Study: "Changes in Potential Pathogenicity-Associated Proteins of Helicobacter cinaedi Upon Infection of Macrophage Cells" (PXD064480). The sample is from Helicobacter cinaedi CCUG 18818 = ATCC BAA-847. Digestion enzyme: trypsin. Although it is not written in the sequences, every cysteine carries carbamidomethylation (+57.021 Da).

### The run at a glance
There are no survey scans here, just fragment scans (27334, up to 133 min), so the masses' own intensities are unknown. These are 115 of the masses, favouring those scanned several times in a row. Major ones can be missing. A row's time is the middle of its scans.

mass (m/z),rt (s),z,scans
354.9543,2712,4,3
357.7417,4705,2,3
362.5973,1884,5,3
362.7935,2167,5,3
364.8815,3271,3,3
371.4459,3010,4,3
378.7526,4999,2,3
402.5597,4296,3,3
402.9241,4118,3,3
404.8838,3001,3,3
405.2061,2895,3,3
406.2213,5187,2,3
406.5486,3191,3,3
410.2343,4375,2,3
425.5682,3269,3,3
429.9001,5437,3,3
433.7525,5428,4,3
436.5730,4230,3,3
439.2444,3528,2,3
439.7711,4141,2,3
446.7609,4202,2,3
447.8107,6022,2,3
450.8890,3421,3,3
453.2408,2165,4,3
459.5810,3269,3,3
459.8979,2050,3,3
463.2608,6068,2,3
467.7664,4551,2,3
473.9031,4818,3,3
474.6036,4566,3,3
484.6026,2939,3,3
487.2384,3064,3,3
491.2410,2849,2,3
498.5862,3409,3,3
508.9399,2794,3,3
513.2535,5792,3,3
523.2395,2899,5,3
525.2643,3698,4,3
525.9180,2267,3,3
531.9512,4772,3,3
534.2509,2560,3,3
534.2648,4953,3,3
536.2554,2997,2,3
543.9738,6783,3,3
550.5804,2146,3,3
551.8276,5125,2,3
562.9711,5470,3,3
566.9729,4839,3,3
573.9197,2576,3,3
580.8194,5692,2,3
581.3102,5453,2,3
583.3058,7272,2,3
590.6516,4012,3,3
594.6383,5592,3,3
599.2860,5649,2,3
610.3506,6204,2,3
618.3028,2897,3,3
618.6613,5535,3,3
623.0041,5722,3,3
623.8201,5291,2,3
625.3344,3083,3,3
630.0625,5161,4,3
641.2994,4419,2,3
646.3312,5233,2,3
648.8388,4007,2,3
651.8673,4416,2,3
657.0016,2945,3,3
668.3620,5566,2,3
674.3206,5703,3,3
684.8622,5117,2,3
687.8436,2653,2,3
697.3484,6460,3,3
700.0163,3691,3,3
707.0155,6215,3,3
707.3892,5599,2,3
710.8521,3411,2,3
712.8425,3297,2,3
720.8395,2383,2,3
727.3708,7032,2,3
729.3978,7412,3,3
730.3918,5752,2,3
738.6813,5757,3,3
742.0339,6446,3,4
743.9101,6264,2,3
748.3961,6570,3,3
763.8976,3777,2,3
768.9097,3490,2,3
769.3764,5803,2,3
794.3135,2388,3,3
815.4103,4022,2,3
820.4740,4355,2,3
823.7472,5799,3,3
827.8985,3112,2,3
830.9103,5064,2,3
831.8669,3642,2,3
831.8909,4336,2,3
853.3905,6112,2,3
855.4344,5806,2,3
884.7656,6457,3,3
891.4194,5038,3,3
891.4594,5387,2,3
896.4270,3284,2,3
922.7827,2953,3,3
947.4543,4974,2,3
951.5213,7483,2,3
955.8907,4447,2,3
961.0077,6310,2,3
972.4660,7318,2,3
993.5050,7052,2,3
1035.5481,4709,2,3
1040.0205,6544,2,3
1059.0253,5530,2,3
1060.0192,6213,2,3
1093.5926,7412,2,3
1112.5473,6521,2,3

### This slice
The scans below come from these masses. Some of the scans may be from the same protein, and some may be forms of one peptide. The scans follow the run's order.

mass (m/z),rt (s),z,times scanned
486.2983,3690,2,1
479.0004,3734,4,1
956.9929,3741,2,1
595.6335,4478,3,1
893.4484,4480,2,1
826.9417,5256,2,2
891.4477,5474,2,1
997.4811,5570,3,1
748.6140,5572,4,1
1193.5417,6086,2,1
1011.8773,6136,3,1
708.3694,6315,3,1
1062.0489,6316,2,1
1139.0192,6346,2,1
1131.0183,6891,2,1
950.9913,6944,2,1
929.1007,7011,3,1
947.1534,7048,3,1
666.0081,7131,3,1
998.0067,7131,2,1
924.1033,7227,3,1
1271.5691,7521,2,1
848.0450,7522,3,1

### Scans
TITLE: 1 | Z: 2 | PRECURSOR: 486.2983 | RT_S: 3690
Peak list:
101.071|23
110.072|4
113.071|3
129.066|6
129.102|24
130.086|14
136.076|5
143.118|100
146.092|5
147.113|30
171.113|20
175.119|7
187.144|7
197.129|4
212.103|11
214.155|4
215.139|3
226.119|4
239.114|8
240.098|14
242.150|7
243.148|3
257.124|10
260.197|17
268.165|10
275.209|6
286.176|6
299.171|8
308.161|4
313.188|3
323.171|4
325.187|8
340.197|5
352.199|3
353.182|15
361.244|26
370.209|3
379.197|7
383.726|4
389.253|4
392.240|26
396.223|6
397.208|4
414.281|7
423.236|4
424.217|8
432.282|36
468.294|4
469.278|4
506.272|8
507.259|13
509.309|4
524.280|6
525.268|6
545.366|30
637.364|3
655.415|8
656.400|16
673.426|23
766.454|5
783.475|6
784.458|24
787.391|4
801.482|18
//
Top hit: GLQQIATIK (0.99)
From: Fibronectin type III domain protein (HCBAA847_1907, A0AAI8MNT0)
Marked peaks:
imm Q 101.071
y1-H2O 129.102
y1-NH3 130.086
a2 143.118
y1 147.113
b2 171.113
internal TI-CO 187.144
internal TI-H2O 197.129
internal LQ-CO 214.155
internal TI 215.139
internal LQ 242.150
internal QQ 257.124
y2 260.197
internal IAT-H2O 268.165
internal IAT 286.176
b3 299.171
internal QIA 313.188
y3 361.244
internal LQQ 370.209
y7-H2O²⁺ 392.240
y4 432.282
y5 545.366
y6-H2O 655.415
y6-NH3 656.400
y6 673.426
y7-H2O 783.475
y7-NH3 784.458
y7 801.482

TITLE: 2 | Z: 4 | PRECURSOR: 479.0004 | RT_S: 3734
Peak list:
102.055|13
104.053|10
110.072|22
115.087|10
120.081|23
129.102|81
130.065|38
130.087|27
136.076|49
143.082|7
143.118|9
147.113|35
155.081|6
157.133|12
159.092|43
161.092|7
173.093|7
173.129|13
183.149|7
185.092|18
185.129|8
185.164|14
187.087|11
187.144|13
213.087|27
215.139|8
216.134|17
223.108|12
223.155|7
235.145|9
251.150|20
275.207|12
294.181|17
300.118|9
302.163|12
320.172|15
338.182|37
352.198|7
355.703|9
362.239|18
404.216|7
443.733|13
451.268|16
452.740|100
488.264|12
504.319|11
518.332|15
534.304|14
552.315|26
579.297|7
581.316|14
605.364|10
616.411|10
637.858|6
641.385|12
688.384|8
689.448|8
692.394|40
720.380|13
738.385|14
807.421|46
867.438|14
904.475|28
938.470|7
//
Top hit: SIHITWEAAPDSSGVSKK (0.99)
From: Fibronectin type III domain protein (HCBAA847_1907, A0AAI8MNT0)
Marked peaks:
imm E 102.055
imm H 110.072
internal AA-CO 115.087
y1-H2O 129.102
y1-NH3 130.087
internal AA 143.082
y1 147.113
imm W 159.092
a2 173.129
internal PD-CO 185.092
internal IT-CO 187.144
internal PD 213.087
internal IT 215.139
internal SK 216.134
internal IH-CO 223.155
internal IH 251.150
y2 275.207
y6-H2O²⁺ 294.181
internal PDS 300.118
y9³⁺ 302.163
b3-H2O 320.172
b3 338.182
internal HIT 352.198
y3 362.239
y8²⁺ 404.216
y9-H2O²⁺ 443.733
b4 451.268
y9²⁺ 452.740
y10²⁺ 488.264
y5 518.332
b5-H2O 534.304
b5 552.315
y12-H2O²⁺ 579.297
y6 605.364
y7 692.394
b6-H2O 720.380
b6 738.385
y8 807.421
b7 867.438
y9 904.475
b8 938.470

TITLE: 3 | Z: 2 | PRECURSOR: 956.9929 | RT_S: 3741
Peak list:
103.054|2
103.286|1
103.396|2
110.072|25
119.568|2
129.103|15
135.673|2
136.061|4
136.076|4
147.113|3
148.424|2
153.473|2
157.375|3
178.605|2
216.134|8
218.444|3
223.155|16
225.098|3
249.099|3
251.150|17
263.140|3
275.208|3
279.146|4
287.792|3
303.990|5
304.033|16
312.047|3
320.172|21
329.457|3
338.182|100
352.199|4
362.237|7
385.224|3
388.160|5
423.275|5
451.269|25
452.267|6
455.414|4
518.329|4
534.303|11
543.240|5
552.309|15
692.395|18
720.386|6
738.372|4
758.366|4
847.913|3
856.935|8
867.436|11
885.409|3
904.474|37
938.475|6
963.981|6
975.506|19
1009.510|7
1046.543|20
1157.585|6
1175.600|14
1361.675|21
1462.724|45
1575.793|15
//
The same neutral mass as scan 2, in a different charge state and at about the same time. Recurring here: scan 2's b7, b8, y1, y2, y3, y5, y7 and y9.
Top hit: SIHITWEAAPDSSGVSKK (0.99)
From: Fibronectin type III domain protein (HCBAA847_1907, A0AAI8MNT0)
Marked peaks:
imm H 110.072
y1-H2O 129.103
y1 147.113
internal SK 216.134
internal IH-CO 223.155
internal IH 251.150
y2 275.208
b3-H2O 320.172
b3 338.182
internal HIT 352.199
y3 362.237
a4 423.275
b4 451.269
y5 518.329
b5-H2O 534.303
internal PDSSGV 543.240
b5 552.309
y7 692.395
b6-H2O 720.386
y16²⁺ 856.935
b7 867.436
y9 904.474
b8 938.475
y10 975.506
b9 1009.510
y11 1046.543
y12-H2O 1157.585
y12 1175.600
y13 1361.675
y14 1462.724
y15 1575.793

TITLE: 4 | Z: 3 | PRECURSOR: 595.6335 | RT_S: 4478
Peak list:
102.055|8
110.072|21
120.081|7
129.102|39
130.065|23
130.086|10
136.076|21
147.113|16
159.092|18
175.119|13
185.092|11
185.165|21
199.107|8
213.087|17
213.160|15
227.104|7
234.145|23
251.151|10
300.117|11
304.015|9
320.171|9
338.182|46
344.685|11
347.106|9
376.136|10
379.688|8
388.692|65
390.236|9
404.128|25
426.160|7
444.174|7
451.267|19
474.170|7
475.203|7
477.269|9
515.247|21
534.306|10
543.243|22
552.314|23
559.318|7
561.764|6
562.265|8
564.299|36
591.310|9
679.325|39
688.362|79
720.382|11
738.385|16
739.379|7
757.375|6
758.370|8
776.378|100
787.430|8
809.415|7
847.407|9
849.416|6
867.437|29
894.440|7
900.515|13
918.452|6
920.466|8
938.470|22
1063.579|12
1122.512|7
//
Against scan 3, this peptide measures about 128.09 Da lighter. Shared peaks include scan 3's b3, b4, b5, b7, b8 and y1. Shifted by that mass: scan 3's y3 to 234.145 (y2 here), y5 to 390.236 (y4 here), y7 to 564.299 (y6 here), y9 to 776.378 (y8 here), y10 to 847.407 (y9 here).
Top hit: SIHITWEAAPDSSGVSK (0.99)
From: Fibronectin type III domain protein (HCBAA847_1907, A0AAI8MNT0)
Marked peaks:
imm E 102.055
imm H 110.072
y1-H2O 129.102
y1-NH3 130.086
y1 147.113
imm W 159.092
internal PD-CO 185.092
internal PD 213.087
y2 234.145
internal IH 251.151
internal PDS 300.117
b3-H2O 320.171
b3 338.182
y8-H2O²⁺ 379.688
y8²⁺ 388.692
y4 390.236
internal PDSSG 444.174
b4 451.267
y5 477.269
y11-H2O²⁺ 515.247
b5-H2O 534.306
internal PDSSGV 543.243
b5 552.314
y6 564.299
y7 679.325
b6-H2O 720.382
b6 738.385
y8-H2O 758.370
y8 776.378
y9 847.407
b7 867.437
y10 918.452
b8-H2O 920.466
b8 938.470

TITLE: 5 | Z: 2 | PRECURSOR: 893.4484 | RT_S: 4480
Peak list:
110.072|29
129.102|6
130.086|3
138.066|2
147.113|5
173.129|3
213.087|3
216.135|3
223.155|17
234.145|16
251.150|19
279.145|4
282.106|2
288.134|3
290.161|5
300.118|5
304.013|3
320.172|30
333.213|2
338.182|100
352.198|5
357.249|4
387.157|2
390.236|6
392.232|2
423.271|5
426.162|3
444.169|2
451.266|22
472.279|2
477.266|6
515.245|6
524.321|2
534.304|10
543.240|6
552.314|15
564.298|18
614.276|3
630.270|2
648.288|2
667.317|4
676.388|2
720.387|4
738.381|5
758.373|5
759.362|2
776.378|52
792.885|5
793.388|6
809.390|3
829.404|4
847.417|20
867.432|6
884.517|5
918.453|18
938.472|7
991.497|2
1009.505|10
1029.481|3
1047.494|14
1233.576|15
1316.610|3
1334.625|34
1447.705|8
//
Top hit: SIHITWEAAPDSSGVSK selected as M+1 (0.99)
From: Fibronectin type III domain protein (HCBAA847_1907, A0AAI8MNT0)
Marked peaks:
imm H 110.072
y1-H2O 129.102
y1-NH3 130.086
y1 147.113
a2 173.129
internal PD 213.087
y2-H2O 216.135
internal IH-CO 223.155
y2 234.145
internal IH 251.150
internal PDS-H2O 282.106
internal TW 288.134
internal PDS 300.118
b3-H2O 320.172
y3 333.213
b3 338.182
internal HIT 352.198
y4 390.236
a4 423.271
internal PDSSG 444.169
b4 451.266
y5 477.266
y11-H2O²⁺ 515.245
a5 524.321
b5-H2O 534.304
internal PDSSGV 543.240
b5 552.314
y6 564.298
b6-H2O 720.387
y8-H2O 758.373
y8 776.378
y15²⁺ 792.885
y15²⁺ iso1 793.388
y9-H2O 829.404
y9 847.417
b7 867.432
y10 918.453
b8 938.472
b9-H2O 991.497
b9 1009.505
y11-H2O 1029.481
y11 1047.494
y12 1233.576
y13-H2O 1316.610
y13 1334.625
y14 1447.705

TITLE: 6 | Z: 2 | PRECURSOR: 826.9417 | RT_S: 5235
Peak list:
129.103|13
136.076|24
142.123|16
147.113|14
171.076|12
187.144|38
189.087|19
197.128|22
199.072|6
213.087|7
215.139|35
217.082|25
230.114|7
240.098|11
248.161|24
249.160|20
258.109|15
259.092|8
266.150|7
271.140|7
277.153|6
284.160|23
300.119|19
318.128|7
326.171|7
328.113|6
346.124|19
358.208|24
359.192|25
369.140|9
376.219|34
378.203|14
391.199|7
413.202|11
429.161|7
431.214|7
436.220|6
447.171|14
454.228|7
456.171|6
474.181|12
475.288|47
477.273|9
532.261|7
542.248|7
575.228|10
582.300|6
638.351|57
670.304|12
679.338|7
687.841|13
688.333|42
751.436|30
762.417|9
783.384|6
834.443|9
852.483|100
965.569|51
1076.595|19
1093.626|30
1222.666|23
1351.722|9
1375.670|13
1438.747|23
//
Top hit: ITSEEQITLYVQTK (0.99)
From: DNA gyrase subunit B (gyrB, A0AAI8QI99)
Marked peaks:
y1-H2O 129.103
imm Y 136.076
y1 147.113
internal TS-H2O 171.076
a2 187.144
internal TS 189.087
b2-H2O 197.128
internal SE-H2O 199.072
b2 215.139
internal SE 217.082
internal QT 230.114
internal EQ-H2O 240.098
y2 248.161
internal LY-CO 249.160
internal EQ 258.109
internal EE 259.092
internal LY 277.153
b3-H2O 284.160
internal TSE-H2O 300.119
internal TSE 318.128
internal SEE-H2O 328.113
internal SEE 346.124
y3-H2O 358.208
y3-NH3 359.192
y3 376.219
internal TLY 378.203
internal YVQ 391.199
b4-H2O 413.202
b4 431.214
internal TSEE 447.171
internal SEEQ 474.181
y4 475.288
internal TLYV 477.273
b5-H2O 542.248
y5 638.351
b6-H2O 670.304
y6 751.436
b7-H2O 783.384
y7 852.483
y8 965.569
y9-NH3 1076.595
y9 1093.626
y10 1222.666
y11 1351.722
y12 1438.747

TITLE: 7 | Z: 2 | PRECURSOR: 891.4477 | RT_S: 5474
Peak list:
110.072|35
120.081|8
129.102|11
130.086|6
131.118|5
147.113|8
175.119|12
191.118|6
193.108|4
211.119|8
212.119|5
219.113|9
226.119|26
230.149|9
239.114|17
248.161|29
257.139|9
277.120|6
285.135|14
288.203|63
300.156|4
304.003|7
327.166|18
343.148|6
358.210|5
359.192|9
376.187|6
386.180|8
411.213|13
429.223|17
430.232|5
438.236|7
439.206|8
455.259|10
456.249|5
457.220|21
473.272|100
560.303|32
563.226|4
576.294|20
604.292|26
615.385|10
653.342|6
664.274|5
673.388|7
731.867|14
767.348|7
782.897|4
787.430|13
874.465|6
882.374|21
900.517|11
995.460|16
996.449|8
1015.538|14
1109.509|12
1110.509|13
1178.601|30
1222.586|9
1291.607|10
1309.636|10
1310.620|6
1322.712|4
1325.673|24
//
Top hit: FATHFYDINLSPQTK (0.99)
From: Fibronectin type III domain protein (HCBAA847_1907, A0AAI8MNT0)
Marked peaks:
imm H 110.072
imm F 120.081
y1-H2O 129.102
y1-NH3 130.086
y1 147.113
a2 191.118
internal TH-CO 211.119
b2 219.113
internal PQ 226.119
y2-H2O 230.149
internal TH 239.114
y2 248.161
internal HF-CO 257.139
internal HF 285.135
internal PQT 327.166
y3-H2O 358.210
y3-NH3 359.192
internal THF 386.180
a4 429.223
b4-H2O 439.206
y4-H2O 455.259
y4-NH3 456.249
b4 457.220
y4 473.272
y5 560.303
internal HFYD 563.226
a5 576.294
b5 604.292
y6 673.388
y12²⁺ 731.867
b6 767.348
y7 787.430
b7 882.374
y8 900.517
b8 995.460
y9 1015.538
b9 1109.509
b9 iso1 1110.509
y10 1178.601
b10 1222.586
b11-H2O 1291.607
b11 1309.636
y11 1325.673

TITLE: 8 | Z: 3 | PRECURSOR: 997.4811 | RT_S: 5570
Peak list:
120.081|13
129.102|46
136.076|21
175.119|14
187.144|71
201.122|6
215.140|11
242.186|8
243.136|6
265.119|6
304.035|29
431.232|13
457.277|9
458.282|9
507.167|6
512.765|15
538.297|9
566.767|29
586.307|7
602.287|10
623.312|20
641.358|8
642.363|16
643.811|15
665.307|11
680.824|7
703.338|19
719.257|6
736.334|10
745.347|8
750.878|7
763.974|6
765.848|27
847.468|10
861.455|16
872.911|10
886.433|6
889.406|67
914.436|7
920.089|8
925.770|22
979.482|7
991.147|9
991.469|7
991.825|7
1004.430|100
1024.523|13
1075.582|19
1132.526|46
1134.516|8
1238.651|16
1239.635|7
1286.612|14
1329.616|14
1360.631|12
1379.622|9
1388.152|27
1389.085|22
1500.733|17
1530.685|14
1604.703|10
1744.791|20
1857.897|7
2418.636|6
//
Top hit: TIPHRLEVEYFDEDLKDGETYTYR selected as M+1 (0.99)
From: Fibronectin type III domain protein (HCBAA847_1907, A0AAI8MNT0)
Marked peaks:
imm F 120.081
imm Y 136.076
y1 175.119
a2 187.144
b2 215.140
internal LK 242.186
internal LE 243.136
internal TY 265.119
b4-H2O 431.232
internal FDED 507.167
b9²⁺ 538.297
y9²⁺ 566.767
y4 602.287
y10²⁺ 623.312
y11²⁺ 680.824
y5 703.338
y12-H2O²⁺ 736.334
y12²⁺ 745.347
b12²⁺ 750.878
b7 847.468
b14²⁺ 872.911
y7 889.406
y22³⁺ 925.770
prec-H2O³⁺ 991.147
prec-NH3³⁺ 991.469
y8 1004.430
b9 1075.582
y9 1132.526
b10 1238.651
y11 1360.631
y22-NH3²⁺ 1379.622
y22²⁺ 1388.152
b12 1500.733
y13 1604.703
b14 1744.791
b15 1857.897

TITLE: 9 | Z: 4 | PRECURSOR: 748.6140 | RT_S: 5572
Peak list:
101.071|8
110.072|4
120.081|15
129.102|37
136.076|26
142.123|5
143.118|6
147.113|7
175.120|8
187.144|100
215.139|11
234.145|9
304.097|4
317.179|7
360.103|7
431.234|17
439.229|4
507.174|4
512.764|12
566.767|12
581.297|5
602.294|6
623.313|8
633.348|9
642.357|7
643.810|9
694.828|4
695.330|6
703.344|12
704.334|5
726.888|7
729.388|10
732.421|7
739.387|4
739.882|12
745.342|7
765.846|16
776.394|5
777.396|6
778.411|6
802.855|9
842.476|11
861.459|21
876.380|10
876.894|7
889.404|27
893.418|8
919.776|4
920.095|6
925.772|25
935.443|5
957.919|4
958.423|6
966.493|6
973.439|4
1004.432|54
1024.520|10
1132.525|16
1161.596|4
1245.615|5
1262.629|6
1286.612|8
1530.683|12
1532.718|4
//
Top hit: TIPHRLEVEYFDEDLKDGETYTYR selected as M+2 (0.99)
From: Fibronectin type III domain protein (HCBAA847_1907, A0AAI8MNT0)
Marked peaks:
imm H 110.072
imm F 120.081
imm Y 136.076
y1 175.120
a2 187.144
b2 215.139
internal DED 360.103
b4-H2O 431.234
y3 439.229
internal FDED 507.174
y9²⁺ 566.767
y4 602.294
y10²⁺ 623.313
internal PHRLE 633.348
y5 703.344
y12²⁺ 745.342
y13²⁺ 802.855
y14²⁺ 876.380
y7 889.404
y21³⁺ 893.418
y22³⁺ 925.772
y15²⁺ 957.919
y15²⁺ iso1 958.423
y8 1004.432
y9 1132.525
y10 1245.615

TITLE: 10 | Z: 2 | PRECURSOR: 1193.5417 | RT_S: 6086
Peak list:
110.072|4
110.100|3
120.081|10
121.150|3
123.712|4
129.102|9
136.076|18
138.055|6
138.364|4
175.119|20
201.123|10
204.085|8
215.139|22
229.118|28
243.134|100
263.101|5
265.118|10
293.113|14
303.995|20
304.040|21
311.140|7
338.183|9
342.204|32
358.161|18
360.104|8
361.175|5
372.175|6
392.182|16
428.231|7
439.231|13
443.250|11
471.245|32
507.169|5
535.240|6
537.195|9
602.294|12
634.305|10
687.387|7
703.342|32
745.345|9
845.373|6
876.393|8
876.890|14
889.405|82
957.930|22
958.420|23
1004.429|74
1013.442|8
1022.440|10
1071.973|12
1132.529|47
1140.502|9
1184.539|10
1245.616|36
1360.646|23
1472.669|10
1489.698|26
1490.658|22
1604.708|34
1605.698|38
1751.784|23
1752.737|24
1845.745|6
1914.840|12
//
Top hit: LEVEYFDEDLKDGETYTYR selected as M+1 (0.99)
From: Fibronectin type III domain protein (HCBAA847_1907, A0AAI8MNT0)
Marked peaks:
imm F 120.081
imm Y 136.076
y1 175.119
internal EV-CO 201.123
a2 215.139
internal EV 229.118
b2 243.134
internal FD 263.101
internal TY 265.118
internal EY 293.113
internal YF 311.140
y2 338.183
b3 342.204
internal EVE 358.161
internal DED 360.104
internal VEY 392.182
y3 439.231
a4 443.250
b4 471.245
internal FDED 507.169
y4 602.294
b5 634.305
y5 703.342
y12²⁺ 745.345
y14²⁺ 876.393
y14²⁺ iso1 876.890
y7 889.405
y15²⁺ 957.930
y8 1004.429
y16-H2O²⁺ 1013.442
y16²⁺ 1022.440
y17²⁺ 1071.973
y9 1132.529
prec-NH3²⁺ 1184.539
y10 1245.616
y11 1360.646
y12-NH3 1472.669
y12 1489.698
y13 1604.708
y13 iso1 1605.698
y14 1751.784
y15 1914.840

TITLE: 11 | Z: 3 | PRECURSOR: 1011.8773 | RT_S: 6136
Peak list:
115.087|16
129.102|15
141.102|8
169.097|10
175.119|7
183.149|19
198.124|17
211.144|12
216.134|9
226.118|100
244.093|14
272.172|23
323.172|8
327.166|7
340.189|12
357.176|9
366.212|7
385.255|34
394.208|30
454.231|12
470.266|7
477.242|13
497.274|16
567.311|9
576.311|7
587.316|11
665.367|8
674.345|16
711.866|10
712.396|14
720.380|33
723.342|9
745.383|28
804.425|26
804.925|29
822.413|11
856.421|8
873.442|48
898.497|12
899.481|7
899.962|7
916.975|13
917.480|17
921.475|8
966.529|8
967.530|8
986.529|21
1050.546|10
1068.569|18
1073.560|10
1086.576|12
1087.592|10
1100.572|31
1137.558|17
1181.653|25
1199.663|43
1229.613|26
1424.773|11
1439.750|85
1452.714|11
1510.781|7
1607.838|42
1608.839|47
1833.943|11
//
Top hit: SKPTQGISVSTIPQPAPIENIQASSDLPR selected as M+2 (0.99)
From: Fibronectin type III domain protein (HCBAA847_1907, A0AAI8MNT0)
Marked peaks:
internal PA-CO 141.102
internal PA 169.097
y1 175.119
internal IP-CO 183.149
b2-H2O 198.124
internal IP 211.144
b2 216.134
internal PQ 226.118
internal EN 244.093
y2 272.172
internal PQP 323.172
internal PTQ 327.166
internal PIE 340.189
internal IEN 357.176
y3 385.255
internal PQPA 394.208
internal PIEN 454.231
internal PTQGI 497.274
internal PIENI 567.311
y5 587.316
y6 674.345
y13-NH3²⁺ 711.866
b7 712.396
y13²⁺ 720.380
y7 745.383
y15²⁺ 804.425
y15²⁺ iso1 804.925
y8-NH3 856.421
y8 873.442
b9 898.497
y17²⁺ 916.975
y17²⁺ iso1 917.480
b19²⁺ 966.529
b10-H2O 967.530
y9 986.529
b11-H2O 1068.569
b11 1086.576
y10 1100.572
b12-H2O 1181.653
b12 1199.663
y11 1229.613
b14 1424.773
y13 1439.750
y14 1510.781
y15 1607.838
y15 iso1 1608.839

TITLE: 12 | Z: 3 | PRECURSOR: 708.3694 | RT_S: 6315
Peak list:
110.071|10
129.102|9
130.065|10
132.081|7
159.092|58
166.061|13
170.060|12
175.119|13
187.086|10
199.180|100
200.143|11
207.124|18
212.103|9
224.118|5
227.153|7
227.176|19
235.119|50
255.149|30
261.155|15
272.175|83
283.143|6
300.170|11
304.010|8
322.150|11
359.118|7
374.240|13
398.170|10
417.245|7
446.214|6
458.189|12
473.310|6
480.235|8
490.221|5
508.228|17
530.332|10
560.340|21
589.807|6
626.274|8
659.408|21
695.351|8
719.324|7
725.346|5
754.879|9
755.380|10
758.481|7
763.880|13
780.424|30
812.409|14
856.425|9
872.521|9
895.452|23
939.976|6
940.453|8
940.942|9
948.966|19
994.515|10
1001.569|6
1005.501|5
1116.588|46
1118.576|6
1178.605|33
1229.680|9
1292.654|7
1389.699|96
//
Top hit: LIWSPHPNPSVDSYLIER (0.99)
From: Fibronectin type III domain protein (HCBAA847_1907, A0AAI8MNT0)
Marked peaks:
imm H 110.071
imm W 159.092
y1 175.119
a2 199.180
internal PH-CO 207.124
internal PN 212.103
b2 227.176
internal PH 235.119
internal IW-CO 272.175
internal IW 300.170
internal SPH 322.150
y3 417.245
internal PHPN 446.214
internal WSPH 508.228
y4 530.332
y10²⁺ 589.807
y12²⁺ 695.351
y13-H2O²⁺ 754.879
y13-H2O²⁺ iso1 755.380
y13²⁺ 763.880
y6 780.424
y14²⁺ 812.409
y7 895.452
y16-NH3²⁺ 940.453
y16²⁺ 948.966
y8 994.515
y17²⁺ 1005.501
y10 1178.605
y11 1292.654
y12 1389.699

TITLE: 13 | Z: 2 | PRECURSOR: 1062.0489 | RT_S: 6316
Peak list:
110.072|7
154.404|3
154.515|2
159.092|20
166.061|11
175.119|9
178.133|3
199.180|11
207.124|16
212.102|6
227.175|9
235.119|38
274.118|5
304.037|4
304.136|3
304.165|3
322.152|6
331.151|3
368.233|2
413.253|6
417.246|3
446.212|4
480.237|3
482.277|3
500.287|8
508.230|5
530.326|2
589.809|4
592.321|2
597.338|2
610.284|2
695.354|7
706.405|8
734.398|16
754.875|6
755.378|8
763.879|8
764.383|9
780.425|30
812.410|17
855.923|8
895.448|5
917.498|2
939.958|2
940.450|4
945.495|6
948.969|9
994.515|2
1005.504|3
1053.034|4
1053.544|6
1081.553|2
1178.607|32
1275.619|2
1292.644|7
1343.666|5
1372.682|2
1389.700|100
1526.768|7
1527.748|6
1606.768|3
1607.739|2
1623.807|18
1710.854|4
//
Same neutral mass as scan 12, at another charge and at about the same time. Recurring here: that scan's y10²⁺, y11, y12, y12²⁺, y13²⁺, y14²⁺, y16²⁺ and y17²⁺.
Top hit: LIWSPHPNPSVDSYLIER (0.99)
From: Fibronectin type III domain protein (HCBAA847_1907, A0AAI8MNT0)
Marked peaks:
imm H 110.072
imm W 159.092
y1 175.119
a2 199.180
internal PH-CO 207.124
internal PN 212.102
b2 227.175
internal PH 235.119
internal WS 274.118
y2 304.165
internal SPH 322.152
b3 413.253
y3 417.246
internal PHPN 446.212
b4-H2O 482.277
b4 500.287
internal WSPH 508.230
y4 530.326
y10²⁺ 589.809
b5 597.338
internal PNPSVD 610.284
y12²⁺ 695.354
a6 706.405
b6 734.398
y13-H2O²⁺ 754.875
y13-NH3²⁺ 755.378
y13²⁺ 763.879
y13²⁺ iso1 764.383
y6 780.425
y14²⁺ 812.410
y15²⁺ 855.923
y7 895.448
a8 917.498
y16-H2O²⁺ 939.958
y16-NH3²⁺ 940.450
b8 945.495
y16²⁺ 948.969
y8 994.515
y17²⁺ 1005.504
prec-H2O²⁺ 1053.034
prec-NH3²⁺ 1053.544
y9 1081.553
y10 1178.607
y11-NH3 1275.619
y11 1292.644
b12 1343.666
y12-NH3 1372.682
y12 1389.700
y13 1526.768
y14-NH3 1606.768
y14 1623.807
y15 1710.854

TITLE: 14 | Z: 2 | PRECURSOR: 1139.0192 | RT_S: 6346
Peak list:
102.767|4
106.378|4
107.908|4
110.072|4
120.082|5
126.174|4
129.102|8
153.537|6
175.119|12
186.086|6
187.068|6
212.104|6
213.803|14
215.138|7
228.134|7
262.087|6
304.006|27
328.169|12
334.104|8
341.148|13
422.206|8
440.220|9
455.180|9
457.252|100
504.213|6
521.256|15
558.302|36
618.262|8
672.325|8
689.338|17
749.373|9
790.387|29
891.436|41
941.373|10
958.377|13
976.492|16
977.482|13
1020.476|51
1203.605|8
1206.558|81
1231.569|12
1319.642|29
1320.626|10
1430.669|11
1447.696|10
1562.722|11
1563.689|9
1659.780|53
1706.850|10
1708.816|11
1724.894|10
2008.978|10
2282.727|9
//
Top hit: GLGEM[+15.9949]NPDQLWETTMTPANR (0.99)
From: DNA gyrase subunit B (gyrB, A0AAI8QI99)
Marked peaks:
y1 175.119
internal AN 186.086
internal NP 212.104
b3 228.134
internal M[+15.9949]N 262.087
internal GEM[+15.9949] 334.104
internal PDQ 341.148
y4 457.252
b5 504.213
y5 558.302
y6 689.338
y7 790.387
y8 891.436
b9-NH3 941.373
y9 1020.476
y10 1206.558
y11 1319.642
y12-NH3 1430.669
y12 1447.696
y13 1562.722
y14 1659.780

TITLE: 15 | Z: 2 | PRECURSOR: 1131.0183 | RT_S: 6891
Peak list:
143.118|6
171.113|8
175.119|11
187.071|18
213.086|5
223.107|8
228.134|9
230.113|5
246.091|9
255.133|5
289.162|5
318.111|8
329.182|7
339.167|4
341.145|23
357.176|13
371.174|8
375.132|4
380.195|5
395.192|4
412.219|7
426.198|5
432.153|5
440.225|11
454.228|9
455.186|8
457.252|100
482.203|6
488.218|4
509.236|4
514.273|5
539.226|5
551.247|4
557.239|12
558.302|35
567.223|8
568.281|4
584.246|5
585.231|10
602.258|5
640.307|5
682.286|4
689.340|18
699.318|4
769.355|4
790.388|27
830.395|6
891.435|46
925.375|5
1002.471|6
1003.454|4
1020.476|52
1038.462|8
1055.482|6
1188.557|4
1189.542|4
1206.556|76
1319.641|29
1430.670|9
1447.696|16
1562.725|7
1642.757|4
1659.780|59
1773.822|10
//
Against scan 14, the neutral mass is about 16.00 Da lighter. Recurring here: that scan's y7, y8, y9, y10, y11, y12, y13 and y14. Moved by the same mass: that scan's b5 to 488.218.
Top hit: GLGEMNPDQLWETTMTPANR (0.99)
From: DNA gyrase subunit B (gyrB, A0AAI8QI99)
Marked peaks:
a2 143.118
b2 171.113
y1 175.119
internal GE 187.071
internal PD 213.086
b3 228.134
internal MN 246.091
y2 289.162
internal GEM 318.111
a4 329.182
b4-H2O 339.167
internal PDQ 341.145
b4 357.176
internal EMN 375.132
internal GEMN 432.153
y4-NH3 440.225
internal PDQL 454.228
internal NPDQ 455.186
y4 457.252
b5 488.218
y5 558.302
b6-H2O 584.246
b6-NH3 585.231
b6 602.258
internal PDQLW 640.307
b7-NH3 682.286
y6 689.340
b7 699.318
internal PDQLWE 769.355
y7 790.388
y14²⁺ 830.395
y8 891.435
b9-NH3 925.375
y9-H2O 1002.471
y9-NH3 1003.454
y9 1020.476
b10-NH3 1038.462
b10 1055.482
y10-H2O 1188.557
y10 1206.556
y11 1319.641
y12-NH3 1430.670
y12 1447.696
y13 1562.725
y14-NH3 1642.757
y14 1659.780
y15 1773.822

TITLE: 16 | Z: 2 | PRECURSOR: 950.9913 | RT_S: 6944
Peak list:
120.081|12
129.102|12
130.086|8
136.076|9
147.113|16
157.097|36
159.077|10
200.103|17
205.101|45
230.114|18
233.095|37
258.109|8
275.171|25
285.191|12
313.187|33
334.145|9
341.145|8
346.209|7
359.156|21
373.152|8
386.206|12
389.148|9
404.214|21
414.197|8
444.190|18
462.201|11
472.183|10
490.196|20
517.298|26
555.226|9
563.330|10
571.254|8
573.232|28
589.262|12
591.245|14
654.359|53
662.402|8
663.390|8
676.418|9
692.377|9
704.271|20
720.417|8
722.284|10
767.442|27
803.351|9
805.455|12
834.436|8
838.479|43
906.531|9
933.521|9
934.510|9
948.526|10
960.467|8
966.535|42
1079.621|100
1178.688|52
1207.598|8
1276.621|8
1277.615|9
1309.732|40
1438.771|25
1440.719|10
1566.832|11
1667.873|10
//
Top hit: TMTGAEMVIQALHLEGAK selected as M+1 (0.90)
From: Acetolactate synthase (ilvI, A0AAI8MKG4)
Marked peaks:
y1-H2O 129.102
y1-NH3 130.086
y1 147.113
internal TG 159.077
internal QA 200.103
a2 205.101
internal TGA 230.114
b2 233.095
internal GAE 258.109
y3 275.171
internal IQA 313.187
b3 334.145
internal TGAE 359.156
b4-H2O 373.152
y4-H2O 386.206
internal GAEM 389.148
y4 404.214
b5-H2O 444.190
b5 462.201
y5 517.298
b6-H2O 573.232
b6 591.245
y6 654.359
b7-H2O 704.271
b7 722.284
y7 767.442
y16²⁺ 834.436
y8 838.479
y9-H2O 948.526
y9 966.535
y10 1079.621
y11 1178.688
y12 1309.732
y13 1438.771
y15 1566.832
y16 1667.873

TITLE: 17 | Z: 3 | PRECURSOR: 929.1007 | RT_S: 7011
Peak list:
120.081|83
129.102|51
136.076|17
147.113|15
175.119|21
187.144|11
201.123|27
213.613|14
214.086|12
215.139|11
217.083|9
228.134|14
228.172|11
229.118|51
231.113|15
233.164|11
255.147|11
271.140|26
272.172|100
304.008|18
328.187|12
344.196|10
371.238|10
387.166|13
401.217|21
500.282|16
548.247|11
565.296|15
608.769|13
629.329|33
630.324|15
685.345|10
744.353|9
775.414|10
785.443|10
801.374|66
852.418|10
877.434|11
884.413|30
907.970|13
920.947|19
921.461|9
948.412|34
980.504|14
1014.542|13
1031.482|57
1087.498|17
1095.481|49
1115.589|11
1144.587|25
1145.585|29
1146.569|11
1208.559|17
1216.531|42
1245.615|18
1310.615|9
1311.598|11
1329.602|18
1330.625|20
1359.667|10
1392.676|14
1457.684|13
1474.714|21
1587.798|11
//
Top hit: VKIDNDADTDEIFTLFM[+15.9949]GDEVEPR (0.99)
From: DNA gyrase subunit B (gyrB, A0AAI8QI99)
Marked peaks:
imm F 120.081
y1 175.119
internal TL-CO 187.144
internal ID-CO 201.123
internal TL 215.139
internal DT 217.083
b2 228.172
internal ID 229.118
y2-NH3 255.147
y2 272.172
y3 401.217
y4 500.282
y9²⁺ 548.247
b11²⁺ 608.769
y5 629.329
b6 685.345
y6 744.353
y7 801.374
y8-CH4SO 884.413
y8 948.412
y9-CH4SO 1031.482
b10 1087.498
y9 1095.481
y10 1208.559
b11 1216.531
y11-CH4SO 1245.615
b12-H2O 1311.598
b12 1329.602
y12-CH4SO 1392.676

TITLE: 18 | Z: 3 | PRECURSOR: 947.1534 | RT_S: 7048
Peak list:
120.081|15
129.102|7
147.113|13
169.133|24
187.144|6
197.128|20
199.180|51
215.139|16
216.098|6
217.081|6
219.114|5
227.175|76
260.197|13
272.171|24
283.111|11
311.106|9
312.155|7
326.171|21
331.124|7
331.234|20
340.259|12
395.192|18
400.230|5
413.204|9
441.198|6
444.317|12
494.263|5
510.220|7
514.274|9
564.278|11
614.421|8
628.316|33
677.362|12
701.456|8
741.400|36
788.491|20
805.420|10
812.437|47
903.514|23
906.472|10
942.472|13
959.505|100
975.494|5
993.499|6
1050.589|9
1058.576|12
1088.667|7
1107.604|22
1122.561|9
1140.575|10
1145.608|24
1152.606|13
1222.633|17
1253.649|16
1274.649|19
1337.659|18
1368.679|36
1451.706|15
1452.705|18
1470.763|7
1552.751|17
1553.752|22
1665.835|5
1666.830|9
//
Top hit: SEPIHIQTSFIDPVESVFAINNQPR selected as M+1 (0.99)
From: Fibronectin type III domain protein (HCBAA847_1907, A0AAI8MNT0)
Marked peaks:
imm F 120.081
internal PV-CO 169.133
internal PV 197.128
b2 217.081
internal FA 219.114
y2 272.171
internal DPV 312.155
internal IDP 326.171
y3 400.230
internal PVES 413.204
internal DPVE 441.198
y4 514.274
b5 564.278
y5 628.316
b6 677.362
y6 741.400
b7 805.420
y7 812.437
b8 906.472
y8-NH3 942.472
y8 959.505
b9-H2O 975.494
b9 993.499
y9 1058.576
b10-H2O 1122.561
b10 1140.575
y10 1145.608
b11 1253.649
y11 1274.649
b12 1368.679
y13 1470.763

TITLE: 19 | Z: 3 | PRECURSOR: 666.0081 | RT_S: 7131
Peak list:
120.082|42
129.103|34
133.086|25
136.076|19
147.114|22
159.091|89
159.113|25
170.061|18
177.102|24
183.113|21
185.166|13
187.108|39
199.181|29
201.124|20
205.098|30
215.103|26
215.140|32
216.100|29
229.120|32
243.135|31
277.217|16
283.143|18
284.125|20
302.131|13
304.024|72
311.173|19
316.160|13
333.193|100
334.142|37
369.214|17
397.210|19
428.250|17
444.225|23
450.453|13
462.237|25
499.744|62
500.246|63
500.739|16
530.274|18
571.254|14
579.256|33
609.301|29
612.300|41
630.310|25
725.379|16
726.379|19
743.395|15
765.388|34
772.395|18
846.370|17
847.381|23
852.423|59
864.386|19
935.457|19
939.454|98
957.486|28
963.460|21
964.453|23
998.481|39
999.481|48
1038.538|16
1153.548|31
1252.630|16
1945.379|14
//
Top hit: LDSVNTLVDVSSVGFEWK selected as M+1 (0.99)
From: Fibronectin type III domain protein (HCBAA847_1907, A0AAI8MNT0)
Marked peaks:
imm F 120.082
y1-H2O 129.103
y1 147.114
imm W 159.091
internal SV-CO 159.113
internal GF-CO 177.102
internal SV 187.108
a2 201.124
internal GF 205.098
internal VD 215.103
internal TL 215.140
internal NT 216.100
b2 229.120
y2-NH3 316.160
y2 333.193
internal GFE 334.142
b4-H2O 397.210
internal VNTL 428.250
y3-H2O 444.225
y3 462.237
y4 609.301
b6-H2O 612.300
b6 630.310
b7-H2O 725.379
b7-NH3 726.379
b7 743.395
y6 765.388
y7 852.423
y8 939.454
b9 957.486
y9 1038.538
y10 1153.548
y11 1252.630

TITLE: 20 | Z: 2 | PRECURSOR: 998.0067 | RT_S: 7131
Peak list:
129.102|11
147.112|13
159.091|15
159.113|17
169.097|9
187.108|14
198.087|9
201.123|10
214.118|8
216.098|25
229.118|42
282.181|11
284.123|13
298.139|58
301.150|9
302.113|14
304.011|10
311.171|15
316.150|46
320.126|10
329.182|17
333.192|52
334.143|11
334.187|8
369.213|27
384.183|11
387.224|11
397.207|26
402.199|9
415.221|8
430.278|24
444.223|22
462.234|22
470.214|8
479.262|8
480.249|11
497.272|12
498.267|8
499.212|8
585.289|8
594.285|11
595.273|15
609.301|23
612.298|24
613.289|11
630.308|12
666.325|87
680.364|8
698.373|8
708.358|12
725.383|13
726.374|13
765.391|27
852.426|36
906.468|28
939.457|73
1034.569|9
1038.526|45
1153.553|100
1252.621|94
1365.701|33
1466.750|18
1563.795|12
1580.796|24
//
Top hit: LDSVNTLVDVSSVGFEWK (0.99)
From: Fibronectin type III domain protein (HCBAA847_1907, A0AAI8MNT0)
Marked peaks:
y1-H2O 129.102
y1 147.112
imm W 159.091
internal SV-CO 159.113
internal SV-H2O 169.097
internal SV 187.108
internal NT-H2O 198.087
a2 201.123
internal VN 214.118
internal NT 216.098
b2 229.118
b3-H2O 298.139
internal SVN 301.150
internal NTL-H2O 311.171
b3 316.150
internal NTL 329.182
y2 333.192
internal GFE 334.143
a4 387.224
b4-H2O 397.207
internal SVNT 402.199
b4 415.221
y3-H2O 444.223
y3 462.234
y4 609.301
b6-H2O 612.298
b6-NH3 613.289
b6 630.308
y5 666.325
b7-H2O 725.383
y6 765.391
y7 852.426
y8 939.457
y9 1038.526
y10 1153.553
y11 1252.621
y12 1365.701
y13 1466.750
y14 1580.796

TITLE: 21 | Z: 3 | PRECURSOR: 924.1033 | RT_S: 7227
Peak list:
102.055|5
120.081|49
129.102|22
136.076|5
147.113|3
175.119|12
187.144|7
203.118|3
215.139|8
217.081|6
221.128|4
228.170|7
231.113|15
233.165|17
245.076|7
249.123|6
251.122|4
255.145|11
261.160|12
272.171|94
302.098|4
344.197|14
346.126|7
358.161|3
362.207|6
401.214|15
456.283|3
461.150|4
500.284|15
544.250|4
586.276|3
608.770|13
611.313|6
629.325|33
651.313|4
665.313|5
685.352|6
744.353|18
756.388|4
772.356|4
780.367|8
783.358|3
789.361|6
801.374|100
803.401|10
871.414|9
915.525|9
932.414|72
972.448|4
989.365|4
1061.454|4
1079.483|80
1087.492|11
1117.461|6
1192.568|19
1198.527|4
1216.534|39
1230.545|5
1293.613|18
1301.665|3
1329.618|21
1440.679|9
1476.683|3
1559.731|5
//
Top hit: VKIDNDADTDEIFTLFMGDEVEPR selected as M+1 (0.99)
From: DNA gyrase subunit B (gyrB, A0AAI8QI99)
Marked peaks:
imm E 102.055
imm F 120.081
y1 175.119
internal TL-CO 187.144
internal TL 215.139
internal DT 217.081
internal FT-CO 221.128
b2 228.170
internal FT-H2O 231.113
internal IF-CO 233.165
internal DE 245.076
internal FT 249.123
y2-NH3 255.145
internal IF 261.160
y2 272.171
internal DAD 302.098
internal IFT-H2O 344.197
internal TDE 346.126
internal DEI 358.161
internal IFT 362.207
y3 401.214
b4 456.283
internal DTDE 461.150
y4 500.284
b10²⁺ 544.250
b11²⁺ 608.770
y5-H2O 611.313
y5 629.325
b12²⁺ 665.313
b6 685.352
y6 744.353
b7 756.388
b14-H2O²⁺ 780.367
y7-H2O 783.358
y7 801.374
b8 871.414
y8 932.414
y9 1079.483
b10 1087.492
y10 1192.568
b11-H2O 1198.527
b11 1216.534
y11 1293.613
b12 1329.618
y12 1440.679
b13 1476.683
b14-H2O 1559.731

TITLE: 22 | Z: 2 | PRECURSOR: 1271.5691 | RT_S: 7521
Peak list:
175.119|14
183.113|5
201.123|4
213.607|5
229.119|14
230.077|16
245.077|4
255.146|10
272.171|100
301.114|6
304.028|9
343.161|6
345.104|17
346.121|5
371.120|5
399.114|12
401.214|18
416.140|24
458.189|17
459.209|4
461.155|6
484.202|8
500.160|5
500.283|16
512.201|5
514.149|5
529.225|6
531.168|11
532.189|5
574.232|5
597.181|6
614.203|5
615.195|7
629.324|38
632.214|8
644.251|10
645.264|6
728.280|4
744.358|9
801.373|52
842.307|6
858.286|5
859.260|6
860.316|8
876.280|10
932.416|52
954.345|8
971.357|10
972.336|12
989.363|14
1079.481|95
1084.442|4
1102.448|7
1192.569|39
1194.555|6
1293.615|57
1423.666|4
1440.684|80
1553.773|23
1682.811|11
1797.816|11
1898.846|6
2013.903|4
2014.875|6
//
Against scan 17, the neutral mass is about 243.16 Da lighter. Recurring here: scan 17's y1, y2, y3, y4, y5, y6 and y7.
Top hit: IDNDADTDEIFTLFMGDEVEPR (0.99)
From: DNA gyrase subunit B (gyrB, A0AAI8QI99)
Marked peaks:
y1 175.119
a2 201.123
b2 229.119
internal DN 230.077
internal DE 245.077
y2-NH3 255.146
y2 272.171
internal NDA 301.114
b3 343.161
internal DND 345.104
y3 401.214
internal DNDA 416.140
b4 458.189
internal TDEI 459.209
internal DTDE 461.155
y4 500.283
b5-NH3 512.201
b5 529.225
y5 629.324
b6 644.251
b7-NH3 728.280
y6 744.358
y7 801.373
y8 932.416
b9-H2O 971.357
b9-NH3 972.336
b9 989.363
y9 1079.481
b10-H2O 1084.442
b10 1102.448
y10 1192.569
y11 1293.615
y12-NH3 1423.666
y12 1440.684
y13 1553.773
y14 1682.811
y17 2013.903

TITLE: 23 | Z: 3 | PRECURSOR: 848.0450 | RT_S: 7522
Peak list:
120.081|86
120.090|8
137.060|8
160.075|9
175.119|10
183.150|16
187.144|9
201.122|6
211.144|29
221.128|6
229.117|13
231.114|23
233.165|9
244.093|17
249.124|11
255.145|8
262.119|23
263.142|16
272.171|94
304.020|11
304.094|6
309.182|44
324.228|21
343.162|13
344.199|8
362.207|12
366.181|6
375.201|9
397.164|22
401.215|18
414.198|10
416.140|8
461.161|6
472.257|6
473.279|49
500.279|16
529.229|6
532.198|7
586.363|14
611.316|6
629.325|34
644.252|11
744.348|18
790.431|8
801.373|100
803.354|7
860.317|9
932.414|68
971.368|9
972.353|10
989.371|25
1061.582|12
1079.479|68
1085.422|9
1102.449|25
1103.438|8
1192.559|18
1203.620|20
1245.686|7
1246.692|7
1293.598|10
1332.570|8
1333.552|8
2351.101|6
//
Same neutral mass as scan 22, at another charge and at about the same time. Recurring here: that scan's y4, y5, y6, y7, y8, y9, y10 and y11.
Top hit: IDNDADTDEIFTLFMGDEVEPR (0.98)
From: DNA gyrase subunit B (gyrB, A0AAI8QI99)
Marked peaks:
imm F 120.081
y1 175.119
a2 201.122
internal FT-CO 221.128
b2 229.117
internal FT-H2O 231.114
internal FT 249.124
y2-NH3 255.145
y2 272.171
internal MGD 304.094
b3 343.162
internal IFT-H2O 344.199
internal IFT 362.207
y3 401.215
internal DNDA 416.140
y4 500.279
b5 529.229
y5-H2O 611.316
y5 629.325
b6 644.252
y6 744.348
y7 801.373
b8 860.317
y8 932.414
b9-H2O 971.368
b9-NH3 972.353
b9 989.371
y9 1079.479
b10-NH3 1085.422
b10 1102.449
y10 1192.559
y11 1293.598
b12-H2O 1332.570
b12-NH3 1333.552

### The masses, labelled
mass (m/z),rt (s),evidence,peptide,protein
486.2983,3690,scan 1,GLQQIATIK,Fibronectin type III domain protein (A0AAI8MNT0)
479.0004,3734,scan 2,SIHITWEAAPDSSGVSKK,Fibronectin type III domain protein (A0AAI8MNT0)
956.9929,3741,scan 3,SIHITWEAAPDSSGVSKK,Fibronectin type III domain protein (A0AAI8MNT0)
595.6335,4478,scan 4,SIHITWEAAPDSSGVSK,Fibronectin type III domain protein (A0AAI8MNT0)
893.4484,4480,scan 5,SIHITWEAAPDSSGVSK selected as M+1,Fibronectin type III domain protein (A0AAI8MNT0)
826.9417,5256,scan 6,ITSEEQITLYVQTK,gyrB
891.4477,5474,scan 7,FATHFYDINLSPQTK,Fibronectin type III domain protein (A0AAI8MNT0)
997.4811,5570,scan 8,TIPHRLEVEYFDEDLKDGETYTYR selected as M+1,Fibronectin type III domain protein (A0AAI8MNT0)
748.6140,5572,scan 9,TIPHRLEVEYFDEDLKDGETYTYR selected as M+2,Fibronectin type III domain protein (A0AAI8MNT0)
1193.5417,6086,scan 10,LEVEYFDEDLKDGETYTYR selected as M+1,Fibronectin type III domain protein (A0AAI8MNT0)
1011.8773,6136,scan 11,SKPTQGISVSTIPQPAPIENIQASSDLPR selected as M+2,Fibronectin type III domain protein (A0AAI8MNT0)
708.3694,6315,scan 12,LIWSPHPNPSVDSYLIER,Fibronectin type III domain protein (A0AAI8MNT0)
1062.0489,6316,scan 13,LIWSPHPNPSVDSYLIER,Fibronectin type III domain protein (A0AAI8MNT0)
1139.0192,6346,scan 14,GLGEM[+15.9949]NPDQLWETTMTPANR,gyrB
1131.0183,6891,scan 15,GLGEMNPDQLWETTMTPANR,gyrB
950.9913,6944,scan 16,TMTGAEMVIQALHLEGAK selected as M+1,ilvI
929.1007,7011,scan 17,VKIDNDADTDEIFTLFM[+15.9949]GDEVEPR,gyrB
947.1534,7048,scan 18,SEPIHIQTSFIDPVESVFAINNQPR selected as M+1,Fibronectin type III domain protein (A0AAI8MNT0)
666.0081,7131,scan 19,LDSVNTLVDVSSVGFEWK selected as M+1,Fibronectin type III domain protein (A0AAI8MNT0)
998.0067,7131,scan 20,LDSVNTLVDVSSVGFEWK,Fibronectin type III domain protein (A0AAI8MNT0)
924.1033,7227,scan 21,VKIDNDADTDEIFTLFMGDEVEPR selected as M+1,gyrB
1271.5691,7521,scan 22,IDNDADTDEIFTLFMGDEVEPR,gyrB
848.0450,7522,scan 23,IDNDADTDEIFTLFMGDEVEPR,gyrB

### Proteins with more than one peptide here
- Scans 1, 2, 3, 4, 5, 7, 8, 9, 10, 11, 12, 13, 18, 19 and 20: 10 peptides of Fibronectin type III domain protein (HCBAA847_1907, A0AAI8MNT0). These scans cover residues 43-60, 82-90, 93-107, 125-149, 153-170, 182-205 and 216-262 of its 418 residues.
- Scans 6, 14, 15, 17, 21, 22 and 23: 4 peptides of DNA gyrase subunit B (gyrB, A0AAI8QI99). These scans cover residues 633-646, 709-728 and 733-756 of its 772 residues.